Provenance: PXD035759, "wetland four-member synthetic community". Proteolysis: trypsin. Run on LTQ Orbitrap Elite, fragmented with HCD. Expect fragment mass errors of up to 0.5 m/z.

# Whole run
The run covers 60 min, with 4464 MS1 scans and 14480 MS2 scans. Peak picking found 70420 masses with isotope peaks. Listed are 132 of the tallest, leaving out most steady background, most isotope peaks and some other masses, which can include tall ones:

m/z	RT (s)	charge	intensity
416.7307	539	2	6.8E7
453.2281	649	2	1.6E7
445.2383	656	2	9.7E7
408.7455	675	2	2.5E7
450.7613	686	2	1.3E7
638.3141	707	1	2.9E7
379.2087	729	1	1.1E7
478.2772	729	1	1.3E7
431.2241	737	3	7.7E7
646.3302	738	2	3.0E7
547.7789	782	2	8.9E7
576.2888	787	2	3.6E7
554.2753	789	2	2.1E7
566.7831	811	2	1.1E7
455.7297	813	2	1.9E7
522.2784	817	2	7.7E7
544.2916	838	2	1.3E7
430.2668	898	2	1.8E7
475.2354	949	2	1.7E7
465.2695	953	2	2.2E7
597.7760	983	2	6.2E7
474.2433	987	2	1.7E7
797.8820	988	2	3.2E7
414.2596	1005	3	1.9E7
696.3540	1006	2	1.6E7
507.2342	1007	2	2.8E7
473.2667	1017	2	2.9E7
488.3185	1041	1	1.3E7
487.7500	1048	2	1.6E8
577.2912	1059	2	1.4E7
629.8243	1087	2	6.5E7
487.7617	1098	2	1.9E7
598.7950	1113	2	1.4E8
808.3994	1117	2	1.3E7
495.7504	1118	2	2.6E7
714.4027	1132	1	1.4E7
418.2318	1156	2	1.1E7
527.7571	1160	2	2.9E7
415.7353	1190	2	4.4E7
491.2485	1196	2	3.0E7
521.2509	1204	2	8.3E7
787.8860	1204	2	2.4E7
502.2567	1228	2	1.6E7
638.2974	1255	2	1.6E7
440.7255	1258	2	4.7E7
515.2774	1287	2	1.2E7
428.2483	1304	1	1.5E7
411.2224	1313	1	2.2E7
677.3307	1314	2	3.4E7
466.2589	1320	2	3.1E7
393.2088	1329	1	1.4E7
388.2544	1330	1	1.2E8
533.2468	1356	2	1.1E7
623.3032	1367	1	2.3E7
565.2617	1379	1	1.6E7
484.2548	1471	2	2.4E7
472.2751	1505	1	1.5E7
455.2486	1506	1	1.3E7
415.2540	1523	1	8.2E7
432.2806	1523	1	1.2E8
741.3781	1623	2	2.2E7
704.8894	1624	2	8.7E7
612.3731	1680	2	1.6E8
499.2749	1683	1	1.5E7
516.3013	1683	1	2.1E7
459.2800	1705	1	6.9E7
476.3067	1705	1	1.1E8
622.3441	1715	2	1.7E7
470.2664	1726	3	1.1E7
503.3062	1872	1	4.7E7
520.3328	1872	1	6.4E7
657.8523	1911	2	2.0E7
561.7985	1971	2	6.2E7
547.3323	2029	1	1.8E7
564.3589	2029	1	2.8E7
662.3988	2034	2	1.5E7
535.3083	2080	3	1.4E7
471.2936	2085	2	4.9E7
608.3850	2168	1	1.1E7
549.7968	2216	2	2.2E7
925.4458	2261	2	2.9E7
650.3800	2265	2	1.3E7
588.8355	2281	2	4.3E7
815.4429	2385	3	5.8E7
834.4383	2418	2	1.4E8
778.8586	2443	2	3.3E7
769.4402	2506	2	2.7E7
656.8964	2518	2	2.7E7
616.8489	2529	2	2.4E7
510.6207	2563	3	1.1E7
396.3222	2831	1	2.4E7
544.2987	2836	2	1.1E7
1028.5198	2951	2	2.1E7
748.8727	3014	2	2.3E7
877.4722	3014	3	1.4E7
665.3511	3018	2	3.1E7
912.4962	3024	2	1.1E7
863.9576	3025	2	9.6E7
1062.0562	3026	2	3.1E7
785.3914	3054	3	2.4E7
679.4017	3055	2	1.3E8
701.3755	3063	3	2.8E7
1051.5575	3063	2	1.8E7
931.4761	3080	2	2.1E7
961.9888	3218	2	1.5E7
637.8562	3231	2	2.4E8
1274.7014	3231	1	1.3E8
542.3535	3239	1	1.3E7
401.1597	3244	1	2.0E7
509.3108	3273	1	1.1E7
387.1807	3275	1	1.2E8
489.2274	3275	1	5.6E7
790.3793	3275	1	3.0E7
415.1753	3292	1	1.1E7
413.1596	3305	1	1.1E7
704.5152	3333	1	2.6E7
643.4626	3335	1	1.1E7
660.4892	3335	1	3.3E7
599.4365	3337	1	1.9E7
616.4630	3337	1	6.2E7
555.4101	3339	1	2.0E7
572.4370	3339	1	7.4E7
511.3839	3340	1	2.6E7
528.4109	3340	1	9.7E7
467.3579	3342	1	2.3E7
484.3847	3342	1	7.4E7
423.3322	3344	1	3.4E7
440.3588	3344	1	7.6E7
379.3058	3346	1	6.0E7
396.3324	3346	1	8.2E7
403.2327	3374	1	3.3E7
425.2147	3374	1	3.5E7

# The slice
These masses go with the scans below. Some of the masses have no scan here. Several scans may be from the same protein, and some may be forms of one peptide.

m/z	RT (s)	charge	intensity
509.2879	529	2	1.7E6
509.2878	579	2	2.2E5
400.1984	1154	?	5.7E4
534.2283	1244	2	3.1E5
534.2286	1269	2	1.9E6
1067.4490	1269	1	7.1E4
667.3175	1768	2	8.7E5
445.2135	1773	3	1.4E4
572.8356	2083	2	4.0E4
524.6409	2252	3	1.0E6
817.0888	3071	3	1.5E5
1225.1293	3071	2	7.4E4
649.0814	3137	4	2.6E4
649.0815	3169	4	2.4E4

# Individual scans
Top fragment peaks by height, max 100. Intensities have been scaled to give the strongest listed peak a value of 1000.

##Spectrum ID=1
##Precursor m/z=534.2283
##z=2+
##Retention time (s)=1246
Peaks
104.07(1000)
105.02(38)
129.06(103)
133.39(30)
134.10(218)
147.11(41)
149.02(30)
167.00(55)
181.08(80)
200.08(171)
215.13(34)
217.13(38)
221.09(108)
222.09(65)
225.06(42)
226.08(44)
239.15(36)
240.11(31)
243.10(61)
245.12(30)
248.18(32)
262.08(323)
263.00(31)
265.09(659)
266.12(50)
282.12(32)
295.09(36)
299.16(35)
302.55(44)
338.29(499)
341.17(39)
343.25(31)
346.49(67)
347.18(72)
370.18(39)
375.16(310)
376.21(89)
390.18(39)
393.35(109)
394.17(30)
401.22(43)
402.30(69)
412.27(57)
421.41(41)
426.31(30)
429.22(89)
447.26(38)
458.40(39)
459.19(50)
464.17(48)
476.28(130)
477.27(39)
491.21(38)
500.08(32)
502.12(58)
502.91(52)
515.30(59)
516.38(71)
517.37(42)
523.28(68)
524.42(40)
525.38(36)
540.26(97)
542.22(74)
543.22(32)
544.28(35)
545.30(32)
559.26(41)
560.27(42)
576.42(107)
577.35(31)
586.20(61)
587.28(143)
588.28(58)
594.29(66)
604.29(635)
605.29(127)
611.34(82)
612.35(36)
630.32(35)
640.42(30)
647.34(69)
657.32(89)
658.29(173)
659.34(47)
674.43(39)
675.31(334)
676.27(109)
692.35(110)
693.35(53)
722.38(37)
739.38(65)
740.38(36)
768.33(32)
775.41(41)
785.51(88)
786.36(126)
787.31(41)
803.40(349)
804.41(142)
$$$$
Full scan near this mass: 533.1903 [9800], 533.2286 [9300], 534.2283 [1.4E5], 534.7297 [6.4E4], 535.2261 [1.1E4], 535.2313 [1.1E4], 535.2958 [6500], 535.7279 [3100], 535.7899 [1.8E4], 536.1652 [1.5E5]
Peak labels:
m/z 134.10: y(1)
m/z 265.09: y(2)
m/z 464.17: y(4)
m/z 262.08: b(2)
m/z 375.16: b(3)
m/z 476.28: b(4)
m/z 604.29: b(6)
m/z 675.31: b(7)
m/z 803.40: b(8)
m/z 245.12: b(2)-NH3
m/z 459.19: b(4)-NH3
m/z 515.30: b(5)-H2O
m/z 587.28: b(6)-NH3
m/z 657.32: b(7)-H2O
m/z 658.29: b(7)-NH3
m/z 786.36: b(8)-NH3
m/z 347.18: a(3)
m/z 104.07: M immonium
m/z 376.21: b(3) 13C
m/z 477.27: b(4) 13C
m/z 588.28: b(6)-NH3 13C
m/z 605.29: b(6) 13C
m/z 659.34: b(7)-NH3 13C
m/z 787.31: b(8)-NH3 13C
m/z 804.41: b(8) 13C
Plausible peptides:
1. NM(ox)ITGAAQMD: 99%
Source protein: Elongation factor Tu (tuf, B8I5N8)

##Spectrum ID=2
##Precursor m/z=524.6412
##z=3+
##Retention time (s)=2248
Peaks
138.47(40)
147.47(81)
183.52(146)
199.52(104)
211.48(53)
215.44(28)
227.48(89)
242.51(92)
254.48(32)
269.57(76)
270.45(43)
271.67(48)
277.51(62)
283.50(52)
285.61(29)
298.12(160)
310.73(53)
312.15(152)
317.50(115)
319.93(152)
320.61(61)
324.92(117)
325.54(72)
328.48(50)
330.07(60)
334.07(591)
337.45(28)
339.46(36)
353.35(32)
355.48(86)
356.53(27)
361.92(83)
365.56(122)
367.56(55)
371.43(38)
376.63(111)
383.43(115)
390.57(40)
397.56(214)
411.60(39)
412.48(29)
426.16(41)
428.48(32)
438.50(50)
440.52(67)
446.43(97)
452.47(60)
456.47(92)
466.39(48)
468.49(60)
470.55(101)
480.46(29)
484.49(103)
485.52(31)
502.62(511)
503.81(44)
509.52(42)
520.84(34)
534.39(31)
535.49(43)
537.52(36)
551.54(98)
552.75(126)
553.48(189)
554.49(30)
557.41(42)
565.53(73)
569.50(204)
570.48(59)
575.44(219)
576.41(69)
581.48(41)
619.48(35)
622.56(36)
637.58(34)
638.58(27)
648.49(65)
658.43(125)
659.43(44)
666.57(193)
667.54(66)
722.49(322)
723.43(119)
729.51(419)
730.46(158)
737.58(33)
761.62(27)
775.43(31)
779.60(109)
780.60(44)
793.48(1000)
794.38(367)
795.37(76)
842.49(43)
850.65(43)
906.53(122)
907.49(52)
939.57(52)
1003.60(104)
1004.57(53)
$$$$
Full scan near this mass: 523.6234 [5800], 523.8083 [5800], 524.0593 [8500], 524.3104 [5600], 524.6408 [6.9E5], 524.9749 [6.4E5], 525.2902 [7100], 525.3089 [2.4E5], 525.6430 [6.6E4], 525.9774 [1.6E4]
Peak labels:
m/z 446.43: y(4)
m/z 575.44: y(5)
m/z 722.49: y(6)
m/z 361.92: y(6)++
m/z 793.48: y(7)
m/z 397.56: y(7)++
m/z 906.53: y(8)
m/z 1003.60: y(9)
m/z 502.62: y(9)++
m/z 552.75: y(10)++
m/z 729.51: y(13)++
m/z 355.48: b(3)
m/z 468.49: b(4)
m/z 569.50: b(5)
m/z 666.57: b(6)
m/z 334.07: b(6)++
m/z 779.60: b(7)
m/z 850.65: b(8)
m/z 557.41: y(5)-H2O
m/z 551.54: b(5)-H2O
m/z 761.62: b(7)-H2O
m/z 356.53: b(3) 13C
m/z 570.48: b(5) 13C
m/z 576.41: y(5) 13C
m/z 667.54: b(6) 13C
m/z 723.43: y(6) 13C
m/z 780.60: b(7) 13C
m/z 794.38: y(7) 13C
m/z 907.49: y(8) 13C
m/z 1004.57: y(9) 13C
Plausible peptides:
1. IKLITPIAM(ox)EEGLK: 99%
Source protein: Elongation factor Tu (tuf, B8I5N8)

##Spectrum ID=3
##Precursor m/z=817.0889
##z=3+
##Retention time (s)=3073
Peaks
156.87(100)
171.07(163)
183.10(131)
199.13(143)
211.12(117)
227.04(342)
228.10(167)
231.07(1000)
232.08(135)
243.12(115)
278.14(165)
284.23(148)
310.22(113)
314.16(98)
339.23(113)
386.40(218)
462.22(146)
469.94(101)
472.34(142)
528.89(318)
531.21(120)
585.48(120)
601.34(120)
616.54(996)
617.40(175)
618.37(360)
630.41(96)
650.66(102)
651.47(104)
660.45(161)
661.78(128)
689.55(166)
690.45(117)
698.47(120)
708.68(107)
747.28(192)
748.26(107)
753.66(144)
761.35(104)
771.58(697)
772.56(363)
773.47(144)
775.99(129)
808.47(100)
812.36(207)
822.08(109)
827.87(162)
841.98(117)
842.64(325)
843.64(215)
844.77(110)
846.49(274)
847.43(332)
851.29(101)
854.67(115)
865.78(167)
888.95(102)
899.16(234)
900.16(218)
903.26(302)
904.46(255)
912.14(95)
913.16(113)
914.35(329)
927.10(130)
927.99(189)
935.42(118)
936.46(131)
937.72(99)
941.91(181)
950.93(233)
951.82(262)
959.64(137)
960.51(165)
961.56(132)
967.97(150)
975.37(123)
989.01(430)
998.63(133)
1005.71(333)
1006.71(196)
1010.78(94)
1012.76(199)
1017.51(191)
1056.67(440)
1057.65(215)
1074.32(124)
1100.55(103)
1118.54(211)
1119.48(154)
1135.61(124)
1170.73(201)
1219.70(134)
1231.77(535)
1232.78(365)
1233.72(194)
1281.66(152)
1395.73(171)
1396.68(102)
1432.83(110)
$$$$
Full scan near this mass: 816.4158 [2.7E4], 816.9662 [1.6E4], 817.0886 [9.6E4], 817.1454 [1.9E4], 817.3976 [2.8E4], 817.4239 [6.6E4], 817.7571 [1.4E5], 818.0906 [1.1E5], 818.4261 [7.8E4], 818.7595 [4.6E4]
Peak labels:
m/z 278.14: y(2)
m/z 462.22: y(4)
m/z 771.58: y(7)
m/z 842.64: y(8)
m/z 1005.71: y(9)
m/z 1231.77: y(11)
m/z 616.54: y(11)++
m/z 1432.83: y(13)
m/z 284.23: b(3)
m/z 1017.51: b(10)
m/z 472.34: a(5)
m/z 772.56: y(7) 13C
m/z 843.64: y(8) 13C
m/z 1006.71: y(9) 13C
m/z 1232.78: y(11) 13C
Plausible peptides:
1. VALESTSTDINSPEYAPIVALMK: 99%
Source protein: Elongation factor Tu (tuf, B8I5N8)

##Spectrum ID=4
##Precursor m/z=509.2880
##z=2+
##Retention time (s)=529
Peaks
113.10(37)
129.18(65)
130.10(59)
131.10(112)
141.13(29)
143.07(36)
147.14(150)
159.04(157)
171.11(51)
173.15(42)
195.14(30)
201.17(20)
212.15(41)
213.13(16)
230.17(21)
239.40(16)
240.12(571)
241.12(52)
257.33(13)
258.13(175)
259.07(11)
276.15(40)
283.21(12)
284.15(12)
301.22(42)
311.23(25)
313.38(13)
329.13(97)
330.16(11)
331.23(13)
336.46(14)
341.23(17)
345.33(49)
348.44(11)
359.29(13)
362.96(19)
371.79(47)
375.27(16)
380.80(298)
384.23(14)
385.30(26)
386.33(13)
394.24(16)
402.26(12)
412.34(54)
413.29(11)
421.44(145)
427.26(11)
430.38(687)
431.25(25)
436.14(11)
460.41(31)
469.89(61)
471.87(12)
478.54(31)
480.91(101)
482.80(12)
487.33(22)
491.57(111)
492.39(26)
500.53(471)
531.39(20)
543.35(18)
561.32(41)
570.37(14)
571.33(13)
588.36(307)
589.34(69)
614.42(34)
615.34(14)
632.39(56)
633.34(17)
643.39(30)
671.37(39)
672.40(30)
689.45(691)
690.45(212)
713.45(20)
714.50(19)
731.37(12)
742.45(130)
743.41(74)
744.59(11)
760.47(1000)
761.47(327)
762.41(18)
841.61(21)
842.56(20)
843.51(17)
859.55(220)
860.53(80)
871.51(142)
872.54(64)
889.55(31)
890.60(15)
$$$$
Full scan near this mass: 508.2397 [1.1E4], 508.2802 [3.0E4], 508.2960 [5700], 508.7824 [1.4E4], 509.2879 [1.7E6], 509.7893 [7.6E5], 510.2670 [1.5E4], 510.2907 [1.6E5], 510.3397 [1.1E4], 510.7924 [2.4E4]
Peak labels:
m/z 147.14: y(1)
m/z 276.15: y(2)
m/z 588.36: y(5)
m/z 689.45: y(6)
m/z 345.33: y(6)++
m/z 760.47: y(7)
m/z 380.80: y(7)++
m/z 859.55: y(8)
m/z 480.91: y(9)++
m/z 159.04: b(2)
m/z 258.13: b(3)
m/z 329.13: b(4)
m/z 487.33: b(6)
m/z 643.39: b(7)
m/z 742.45: b(8)
m/z 871.51: b(9)
m/z 129.18: y(1)-H2O
m/z 671.37: y(6)-H2O
m/z 421.44: y(8)-H2O++
m/z 141.13: b(2)-H2O
m/z 240.12: b(3)-H2O
m/z 311.23: b(4)-H2O
m/z 412.34: b(5)-H2O
m/z 131.10: a(2)
m/z 230.17: a(3)
m/z 301.22: a(4)
m/z 430.38: y(8)++ or b(5)
m/z 500.53: parent-H2O++
m/z 413.29: b(5)-H2O 13C
m/z 589.34: y(5) 13C
m/z 690.45: y(6) 13C
m/z 761.47: y(7) 13C
m/z 860.53: y(8) 13C
m/z 872.54: b(9) 13C
Plausible peptides:
1. GTVATGRVEK: 99%
Source protein: Elongation factor Tu (tuf, B8I5N8)

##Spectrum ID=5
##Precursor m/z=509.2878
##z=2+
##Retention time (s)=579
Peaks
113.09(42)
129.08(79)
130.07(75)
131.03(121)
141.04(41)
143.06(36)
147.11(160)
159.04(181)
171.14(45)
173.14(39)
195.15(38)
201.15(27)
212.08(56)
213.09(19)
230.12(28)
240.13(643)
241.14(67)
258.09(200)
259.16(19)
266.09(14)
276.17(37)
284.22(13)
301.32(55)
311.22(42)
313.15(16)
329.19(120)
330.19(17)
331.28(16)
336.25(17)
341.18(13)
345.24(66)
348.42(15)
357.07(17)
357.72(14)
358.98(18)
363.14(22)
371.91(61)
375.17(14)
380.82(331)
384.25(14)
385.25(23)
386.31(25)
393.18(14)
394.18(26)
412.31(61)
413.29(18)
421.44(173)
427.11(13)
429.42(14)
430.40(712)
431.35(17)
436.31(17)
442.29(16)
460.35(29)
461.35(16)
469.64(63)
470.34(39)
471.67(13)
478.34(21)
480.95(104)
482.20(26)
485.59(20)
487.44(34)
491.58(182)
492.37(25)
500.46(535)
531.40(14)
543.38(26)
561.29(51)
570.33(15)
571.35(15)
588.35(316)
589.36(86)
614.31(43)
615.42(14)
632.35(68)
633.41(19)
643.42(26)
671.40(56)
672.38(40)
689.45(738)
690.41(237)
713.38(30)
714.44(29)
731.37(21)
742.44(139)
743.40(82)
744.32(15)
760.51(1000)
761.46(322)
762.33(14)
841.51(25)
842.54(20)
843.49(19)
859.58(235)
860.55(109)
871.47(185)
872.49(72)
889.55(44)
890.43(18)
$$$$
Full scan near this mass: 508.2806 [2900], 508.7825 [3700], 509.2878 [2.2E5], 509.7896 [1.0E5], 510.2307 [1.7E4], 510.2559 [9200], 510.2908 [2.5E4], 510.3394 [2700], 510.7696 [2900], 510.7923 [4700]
The same precursor as scan 4. Recurring here: scan 4's y(2), y(5), y(6), y(6)++, y(7), y(7)++, y(8) and y(9)++.
Peak labels:
m/z 147.11: y(1)
m/z 276.17: y(2)
m/z 588.35: y(5)
m/z 689.45: y(6)
m/z 345.24: y(6)++
m/z 760.51: y(7)
m/z 380.82: y(7)++
m/z 859.58: y(8)
m/z 430.40: y(8)++
m/z 480.95: y(9)++
m/z 159.04: b(2)
m/z 258.09: b(3)
m/z 329.19: b(4)
m/z 643.42: b(7)
m/z 742.44: b(8)
m/z 871.47: b(9)
m/z 129.08: y(1)-H2O
m/z 671.40: y(6)-H2O
m/z 841.51: y(8)-H2O
m/z 421.44: y(8)-H2O++
m/z 141.04: b(2)-H2O
m/z 240.13: b(3)-H2O
m/z 311.22: b(4)-H2O
m/z 412.31: b(5)-H2O
m/z 131.03: a(2)
m/z 230.12: a(3)
m/z 500.46: parent-H2O++
m/z 413.29: b(5)-H2O 13C
m/z 589.36: y(5) 13C
m/z 690.41: y(6) 13C
m/z 761.46: y(7) 13C
m/z 860.55: y(8) 13C
m/z 872.49: b(9) 13C
Plausible peptides:
1. GTVATGRVEK: 99%
Source protein: Elongation factor Tu (tuf, B8I5N8)

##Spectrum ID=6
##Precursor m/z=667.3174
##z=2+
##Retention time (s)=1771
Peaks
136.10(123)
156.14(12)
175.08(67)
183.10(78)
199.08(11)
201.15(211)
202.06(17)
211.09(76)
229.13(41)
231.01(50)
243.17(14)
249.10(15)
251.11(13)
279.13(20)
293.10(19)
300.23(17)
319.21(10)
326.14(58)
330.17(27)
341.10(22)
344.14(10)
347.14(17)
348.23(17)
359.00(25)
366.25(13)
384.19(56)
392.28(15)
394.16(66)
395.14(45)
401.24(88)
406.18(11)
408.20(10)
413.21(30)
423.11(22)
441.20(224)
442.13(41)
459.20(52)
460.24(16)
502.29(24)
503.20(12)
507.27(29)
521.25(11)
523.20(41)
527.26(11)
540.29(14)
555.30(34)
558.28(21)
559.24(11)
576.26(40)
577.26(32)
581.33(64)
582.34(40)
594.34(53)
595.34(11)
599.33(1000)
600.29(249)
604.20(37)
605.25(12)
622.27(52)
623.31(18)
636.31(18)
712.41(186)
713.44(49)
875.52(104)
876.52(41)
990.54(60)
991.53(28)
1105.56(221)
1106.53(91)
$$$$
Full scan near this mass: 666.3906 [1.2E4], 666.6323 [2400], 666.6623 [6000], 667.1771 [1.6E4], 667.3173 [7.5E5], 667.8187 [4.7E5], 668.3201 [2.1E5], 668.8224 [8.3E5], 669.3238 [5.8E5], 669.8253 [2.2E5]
Peak labels:
m/z 175.08: y(1)
m/z 401.24: y(3)
m/z 502.29: y(4)
m/z 599.33: y(5)
m/z 712.41: y(6)
m/z 875.52: y(7)
m/z 990.54: y(8)
m/z 1105.56: y(9)
m/z 229.13: b(2)
m/z 459.20: b(4)
m/z 622.27: b(5)
m/z 384.19: y(3)-NH3
m/z 581.33: y(5)-H2O
m/z 211.09: b(2)-H2O
m/z 326.14: b(3)-H2O
m/z 441.20: b(4)-H2O
m/z 604.20: b(5)-H2O
m/z 201.15: a(2)
m/z 136.10: Y immonium
m/z 460.24: b(4) 13C
m/z 600.29: y(5) 13C
m/z 623.31: b(5) 13C
m/z 713.44: y(6) 13C
m/z 876.52: y(7) 13C
m/z 991.53: y(8) 13C
m/z 1106.53: y(9) 13C
Plausible peptides:
1. EVDN(deam)YIPTPER: 99%
Source protein: Elongation factor Tu (tuf, B8I5N8)

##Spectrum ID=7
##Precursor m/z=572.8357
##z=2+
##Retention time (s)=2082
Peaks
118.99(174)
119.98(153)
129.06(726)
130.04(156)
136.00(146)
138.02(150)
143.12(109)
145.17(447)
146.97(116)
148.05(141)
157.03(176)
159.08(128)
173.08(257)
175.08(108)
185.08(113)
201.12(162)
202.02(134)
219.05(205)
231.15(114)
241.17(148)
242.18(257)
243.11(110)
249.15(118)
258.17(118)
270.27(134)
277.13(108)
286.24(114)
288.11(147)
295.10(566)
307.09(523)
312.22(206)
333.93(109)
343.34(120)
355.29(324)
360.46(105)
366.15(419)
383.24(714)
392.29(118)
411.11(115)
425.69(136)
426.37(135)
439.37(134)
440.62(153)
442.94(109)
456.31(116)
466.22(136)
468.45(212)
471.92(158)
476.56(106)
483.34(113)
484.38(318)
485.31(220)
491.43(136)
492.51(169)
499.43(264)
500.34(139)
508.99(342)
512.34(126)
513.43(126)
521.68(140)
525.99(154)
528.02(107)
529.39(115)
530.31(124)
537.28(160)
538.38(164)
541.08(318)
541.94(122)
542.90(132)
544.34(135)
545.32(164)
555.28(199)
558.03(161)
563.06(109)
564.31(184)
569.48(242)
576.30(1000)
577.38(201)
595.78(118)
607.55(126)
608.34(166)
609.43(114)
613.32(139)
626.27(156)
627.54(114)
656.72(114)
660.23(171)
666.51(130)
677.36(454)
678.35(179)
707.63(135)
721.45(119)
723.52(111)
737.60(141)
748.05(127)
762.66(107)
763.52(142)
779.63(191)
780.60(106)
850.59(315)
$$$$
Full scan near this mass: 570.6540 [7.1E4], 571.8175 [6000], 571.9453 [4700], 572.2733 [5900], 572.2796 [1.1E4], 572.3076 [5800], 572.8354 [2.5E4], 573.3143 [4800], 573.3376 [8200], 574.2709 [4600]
Compared with scan 2, this peptide measures about 427.24 Da lighter. The peaks in common include scan 2's b(3), b(4), b(5), b(6), b(7) and b(8). Shifted by that mass: that scan's y(5) to 148.05 (y(1) here), y(6) to 295.10 (y(2) here), y(7) to 366.15 (y(3) here), y(9) to 576.30 (y(5) here).
Peak labels:
m/z 148.05: y(1)
m/z 295.10: y(2)
m/z 366.15: y(3)
m/z 576.30: y(5)
m/z 677.36: y(6)
m/z 242.18: b(2)
m/z 355.29: b(3)
m/z 468.45: b(4)
m/z 569.48: b(5)
m/z 666.51: b(6)
m/z 779.63: b(7)
m/z 850.59: b(8)
m/z 277.13: y(2)-H2O
m/z 577.38: y(5) 13C
m/z 678.35: y(6) 13C
m/z 780.60: b(7) 13C
Plausible peptides:
1. IKLITPIAM(ox)E: 99%
Source protein: Elongation factor Tu (tuf, B8I5N8)

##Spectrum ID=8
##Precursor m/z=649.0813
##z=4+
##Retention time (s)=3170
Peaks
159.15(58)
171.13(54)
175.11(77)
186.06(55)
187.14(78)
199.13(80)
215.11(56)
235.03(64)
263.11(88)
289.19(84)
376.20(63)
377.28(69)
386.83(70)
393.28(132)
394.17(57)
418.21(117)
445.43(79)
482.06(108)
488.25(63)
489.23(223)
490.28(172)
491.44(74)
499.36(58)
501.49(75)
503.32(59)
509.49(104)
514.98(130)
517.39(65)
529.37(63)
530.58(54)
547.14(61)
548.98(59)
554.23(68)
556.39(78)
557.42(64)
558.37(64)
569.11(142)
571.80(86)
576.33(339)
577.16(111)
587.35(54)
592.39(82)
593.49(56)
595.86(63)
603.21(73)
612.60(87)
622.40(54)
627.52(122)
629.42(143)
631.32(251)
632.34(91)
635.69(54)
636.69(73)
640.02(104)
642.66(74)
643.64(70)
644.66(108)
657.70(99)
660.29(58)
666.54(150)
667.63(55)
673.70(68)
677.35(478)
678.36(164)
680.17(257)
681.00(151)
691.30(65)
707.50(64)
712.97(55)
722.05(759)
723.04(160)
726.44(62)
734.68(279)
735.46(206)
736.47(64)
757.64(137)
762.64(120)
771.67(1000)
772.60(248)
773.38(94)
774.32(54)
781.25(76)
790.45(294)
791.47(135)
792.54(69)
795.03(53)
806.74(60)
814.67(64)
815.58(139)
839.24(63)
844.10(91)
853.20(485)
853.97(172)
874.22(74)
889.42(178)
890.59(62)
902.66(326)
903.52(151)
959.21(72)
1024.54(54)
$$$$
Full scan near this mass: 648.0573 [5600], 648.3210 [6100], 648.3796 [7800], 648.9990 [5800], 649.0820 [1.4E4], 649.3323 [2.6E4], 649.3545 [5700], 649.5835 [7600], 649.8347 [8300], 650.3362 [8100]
Peak labels:
m/z 175.11: y(1)
m/z 289.19: y(3)
m/z 418.21: y(4)
m/z 489.23: y(5)
m/z 576.33: y(6)
m/z 677.35: y(7)
m/z 790.45: y(8)
m/z 889.42: y(9)
m/z 629.42: b(11)++
m/z 657.70: b(12)++
m/z 722.05: b(13)++
m/z 771.67: b(14)++
m/z 853.20: b(15)++
m/z 902.66: b(16)++
m/z 959.21: b(17)++
m/z 215.11: y(2)-NH3
m/z 762.64: b(14)-H2O++
m/z 844.10: b(15)-H2O++
m/z 644.66: parent-H2O++++
m/z 577.16: y(6) 13C
m/z 678.36: y(7) 13C
m/z 791.47: y(8) 13C
m/z 890.59: y(9) 13C
Plausible peptides:
1. PGSIKPHTYFEGQVYVLTSAEGGR: 99%
Source protein: Elongation factor Tu (tuf, B8I5N8)

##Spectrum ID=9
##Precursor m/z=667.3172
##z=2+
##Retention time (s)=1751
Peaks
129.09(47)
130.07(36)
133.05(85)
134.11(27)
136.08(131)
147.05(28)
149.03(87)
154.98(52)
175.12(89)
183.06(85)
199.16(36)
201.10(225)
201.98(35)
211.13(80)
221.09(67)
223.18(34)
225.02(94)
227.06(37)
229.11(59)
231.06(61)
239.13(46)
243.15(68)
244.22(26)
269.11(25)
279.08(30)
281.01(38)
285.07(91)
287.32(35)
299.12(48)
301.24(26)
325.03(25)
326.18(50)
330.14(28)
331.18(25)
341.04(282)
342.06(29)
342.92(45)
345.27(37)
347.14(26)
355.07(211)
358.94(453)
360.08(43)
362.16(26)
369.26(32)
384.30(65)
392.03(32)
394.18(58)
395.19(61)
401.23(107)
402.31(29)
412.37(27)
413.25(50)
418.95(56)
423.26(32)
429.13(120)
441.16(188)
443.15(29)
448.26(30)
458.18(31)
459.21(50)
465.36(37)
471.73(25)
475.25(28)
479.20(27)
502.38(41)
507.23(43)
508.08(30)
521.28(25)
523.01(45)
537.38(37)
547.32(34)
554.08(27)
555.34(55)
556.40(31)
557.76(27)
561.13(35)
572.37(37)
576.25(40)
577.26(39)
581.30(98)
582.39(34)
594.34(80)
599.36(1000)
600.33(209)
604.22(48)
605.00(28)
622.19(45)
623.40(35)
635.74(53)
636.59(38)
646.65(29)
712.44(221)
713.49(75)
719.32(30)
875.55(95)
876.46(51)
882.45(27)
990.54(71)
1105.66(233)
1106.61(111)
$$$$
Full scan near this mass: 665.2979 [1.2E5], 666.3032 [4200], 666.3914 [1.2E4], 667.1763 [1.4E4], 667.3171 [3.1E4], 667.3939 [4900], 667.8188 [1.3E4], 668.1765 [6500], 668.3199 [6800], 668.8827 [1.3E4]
Same precursor as scan 6 and at about the same time. Shared peaks include that scan's y(1), y(3), y(4), y(5), y(6), y(7), y(8) and y(9).
Peak labels:
m/z 175.12: y(1)
m/z 401.23: y(3)
m/z 502.38: y(4)
m/z 599.36: y(5)
m/z 712.44: y(6)
m/z 875.55: y(7)
m/z 990.54: y(8)
m/z 1105.66: y(9)
m/z 229.11: b(2)
m/z 459.21: b(4)
m/z 622.19: b(5)
m/z 581.30: y(5)-H2O
m/z 211.13: b(2)-H2O
m/z 326.18: b(3)-H2O
m/z 441.16: b(4)-H2O
m/z 604.22: b(5)-H2O
m/z 201.10: a(2)
m/z 136.08: Y immonium
m/z 402.31: y(3) 13C
m/z 600.33: y(5) 13C
m/z 713.49: y(6) 13C
m/z 876.46: y(7) 13C
m/z 1106.61: y(9) 13C
Plausible peptides:
1. EVDN(deam)YIPTPER: 98%
Source protein: Elongation factor Tu (tuf, B8I5N8)

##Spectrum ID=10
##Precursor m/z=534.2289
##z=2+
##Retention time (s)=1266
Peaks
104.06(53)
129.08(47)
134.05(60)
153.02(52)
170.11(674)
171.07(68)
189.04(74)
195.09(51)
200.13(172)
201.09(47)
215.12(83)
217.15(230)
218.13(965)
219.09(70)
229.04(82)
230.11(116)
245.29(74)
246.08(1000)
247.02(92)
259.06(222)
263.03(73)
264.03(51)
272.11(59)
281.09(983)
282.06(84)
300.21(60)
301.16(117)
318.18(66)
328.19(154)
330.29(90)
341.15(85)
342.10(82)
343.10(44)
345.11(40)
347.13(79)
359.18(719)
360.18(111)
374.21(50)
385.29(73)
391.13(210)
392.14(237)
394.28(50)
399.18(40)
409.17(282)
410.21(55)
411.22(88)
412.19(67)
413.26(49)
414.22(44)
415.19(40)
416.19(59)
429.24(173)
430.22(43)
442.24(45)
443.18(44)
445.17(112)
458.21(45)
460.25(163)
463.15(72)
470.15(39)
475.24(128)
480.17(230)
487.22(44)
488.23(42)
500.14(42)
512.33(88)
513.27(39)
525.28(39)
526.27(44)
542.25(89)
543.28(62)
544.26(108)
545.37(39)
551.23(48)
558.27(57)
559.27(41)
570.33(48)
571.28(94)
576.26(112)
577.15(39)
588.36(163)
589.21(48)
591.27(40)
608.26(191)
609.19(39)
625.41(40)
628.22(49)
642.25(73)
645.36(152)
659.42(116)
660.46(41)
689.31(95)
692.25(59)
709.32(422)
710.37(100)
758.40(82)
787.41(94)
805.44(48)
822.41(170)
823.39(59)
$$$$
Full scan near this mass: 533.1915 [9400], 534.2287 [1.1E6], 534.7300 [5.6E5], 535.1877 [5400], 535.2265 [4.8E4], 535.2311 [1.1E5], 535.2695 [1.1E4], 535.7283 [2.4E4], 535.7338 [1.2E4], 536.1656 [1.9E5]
Peak labels:
m/z 134.05: y(1)
m/z 281.09: y(2)
m/z 409.17: y(3)
m/z 480.17: y(4)
m/z 551.23: y(5)
m/z 608.26: y(6)
m/z 709.32: y(7)
m/z 822.41: y(8)
m/z 246.08: b(2)
m/z 359.18: b(3)
m/z 460.25: b(4)
m/z 588.36: b(6)
m/z 659.42: b(7)
m/z 787.41: b(8)
m/z 391.13: y(3)-H2O
m/z 392.14: y(3)-NH3
m/z 463.15: y(4)-NH3
m/z 591.27: y(6)-NH3
m/z 692.25: y(7)-NH3
m/z 229.04: b(2)-NH3
m/z 341.15: b(3)-H2O
m/z 442.24: b(4)-H2O
m/z 570.33: b(6)-H2O
m/z 571.28: b(6)-NH3
m/z 218.13: a(2)
m/z 104.06: M immonium
m/z 360.18: b(3) 13C
m/z 410.21: y(3) 13C
m/z 589.21: b(6) 13C
m/z 609.19: y(6) 13C
m/z 660.46: b(7) 13C
m/z 710.37: y(7) 13C
m/z 823.39: y(8) 13C
Plausible peptides:
1. NMITGAAQM(ox)D: 99%
Source protein: Elongation factor Tu (tuf, B8I5N8)

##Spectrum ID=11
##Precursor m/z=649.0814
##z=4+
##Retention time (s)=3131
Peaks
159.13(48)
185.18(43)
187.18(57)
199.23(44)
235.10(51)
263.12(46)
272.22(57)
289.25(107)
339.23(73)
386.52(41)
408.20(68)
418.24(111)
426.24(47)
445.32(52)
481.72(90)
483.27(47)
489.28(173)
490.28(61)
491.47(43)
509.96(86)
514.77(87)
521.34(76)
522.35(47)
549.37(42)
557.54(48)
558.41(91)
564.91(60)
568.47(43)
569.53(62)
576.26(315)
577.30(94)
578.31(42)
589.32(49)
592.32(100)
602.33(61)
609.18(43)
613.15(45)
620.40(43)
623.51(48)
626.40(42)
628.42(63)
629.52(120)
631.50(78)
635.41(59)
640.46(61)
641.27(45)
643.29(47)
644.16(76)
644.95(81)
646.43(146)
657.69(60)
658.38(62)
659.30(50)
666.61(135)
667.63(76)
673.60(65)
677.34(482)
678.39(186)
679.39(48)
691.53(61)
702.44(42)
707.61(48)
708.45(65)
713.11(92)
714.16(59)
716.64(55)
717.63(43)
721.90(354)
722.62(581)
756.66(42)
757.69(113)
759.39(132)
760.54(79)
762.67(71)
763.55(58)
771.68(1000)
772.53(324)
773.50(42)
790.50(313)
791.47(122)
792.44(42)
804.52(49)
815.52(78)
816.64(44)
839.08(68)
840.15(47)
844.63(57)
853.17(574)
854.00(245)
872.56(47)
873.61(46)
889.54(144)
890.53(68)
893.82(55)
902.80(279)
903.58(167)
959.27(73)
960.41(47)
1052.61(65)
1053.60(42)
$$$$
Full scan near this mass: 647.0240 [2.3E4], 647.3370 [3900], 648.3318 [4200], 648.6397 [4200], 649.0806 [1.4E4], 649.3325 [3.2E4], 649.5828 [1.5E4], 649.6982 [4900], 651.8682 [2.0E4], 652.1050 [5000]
The same precursor as scan 8. Shared peaks include scan 8's b(16)++, y(3), y(4), y(5), y(6), y(7), y(8) and y(9).
Peak labels:
m/z 289.25: y(3)
m/z 418.24: y(4)
m/z 489.28: y(5)
m/z 576.26: y(6)
m/z 677.34: y(7)
m/z 790.50: y(8)
m/z 889.54: y(9)
m/z 1052.61: y(10)
m/z 483.27: b(5)
m/z 629.52: b(11)++
m/z 721.90: b(13)++
m/z 481.72: b(13)+++
m/z 771.68: b(14)++
m/z 514.77: b(14)+++
m/z 853.17: b(15)++
m/z 902.80: b(16)++
m/z 713.11: b(13)-H2O++
m/z 644.95: parent-H2O++++
m/z 490.28: y(5) 13C
m/z 577.30: y(6) 13C
m/z 678.39: y(7) 13C
m/z 791.47: y(8) 13C
m/z 890.53: y(9) 13C
m/z 1053.60: y(10) 13C
Plausible peptides:
1. PGSIKPHTYFEGQVYVLTSAEGGR: 99%
Source protein: Elongation factor Tu (tuf, B8I5N8)

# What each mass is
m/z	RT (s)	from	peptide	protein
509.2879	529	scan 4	GTVATGRVEK	tuf
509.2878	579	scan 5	GTVATGRVEK	tuf
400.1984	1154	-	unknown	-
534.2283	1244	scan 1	NM(ox)ITGAAQMD	tuf
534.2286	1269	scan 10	NMITGAAQM(ox)D	tuf
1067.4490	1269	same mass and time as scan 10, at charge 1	NMITGAAQM(ox)D	tuf
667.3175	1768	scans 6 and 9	EVDN(deam)YIPTPER	tuf
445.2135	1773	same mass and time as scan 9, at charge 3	EVDN(deam)YIPTPER	tuf
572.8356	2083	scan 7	IKLITPIAM(ox)E	tuf
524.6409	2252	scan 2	IKLITPIAM(ox)EEGLK	tuf
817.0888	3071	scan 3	VALESTSTDINSPEYAPIVALMK	tuf
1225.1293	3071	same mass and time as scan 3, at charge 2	VALESTSTDINSPEYAPIVALMK	tuf
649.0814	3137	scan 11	PGSIKPHTYFEGQVYVLTSAEGGR	tuf
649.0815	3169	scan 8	PGSIKPHTYFEGQVYVLTSAEGGR	tuf

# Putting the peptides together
- Scans 1, 2, 3, 4, 5, 6, 7, 8, 9, 10 and 11: 7 peptides of Elongation factor Tu (tuf, B8I5N8). These scans cover residues 91-100, 177-210, 230-239, 302-325 and 367-380 of its 400 residues.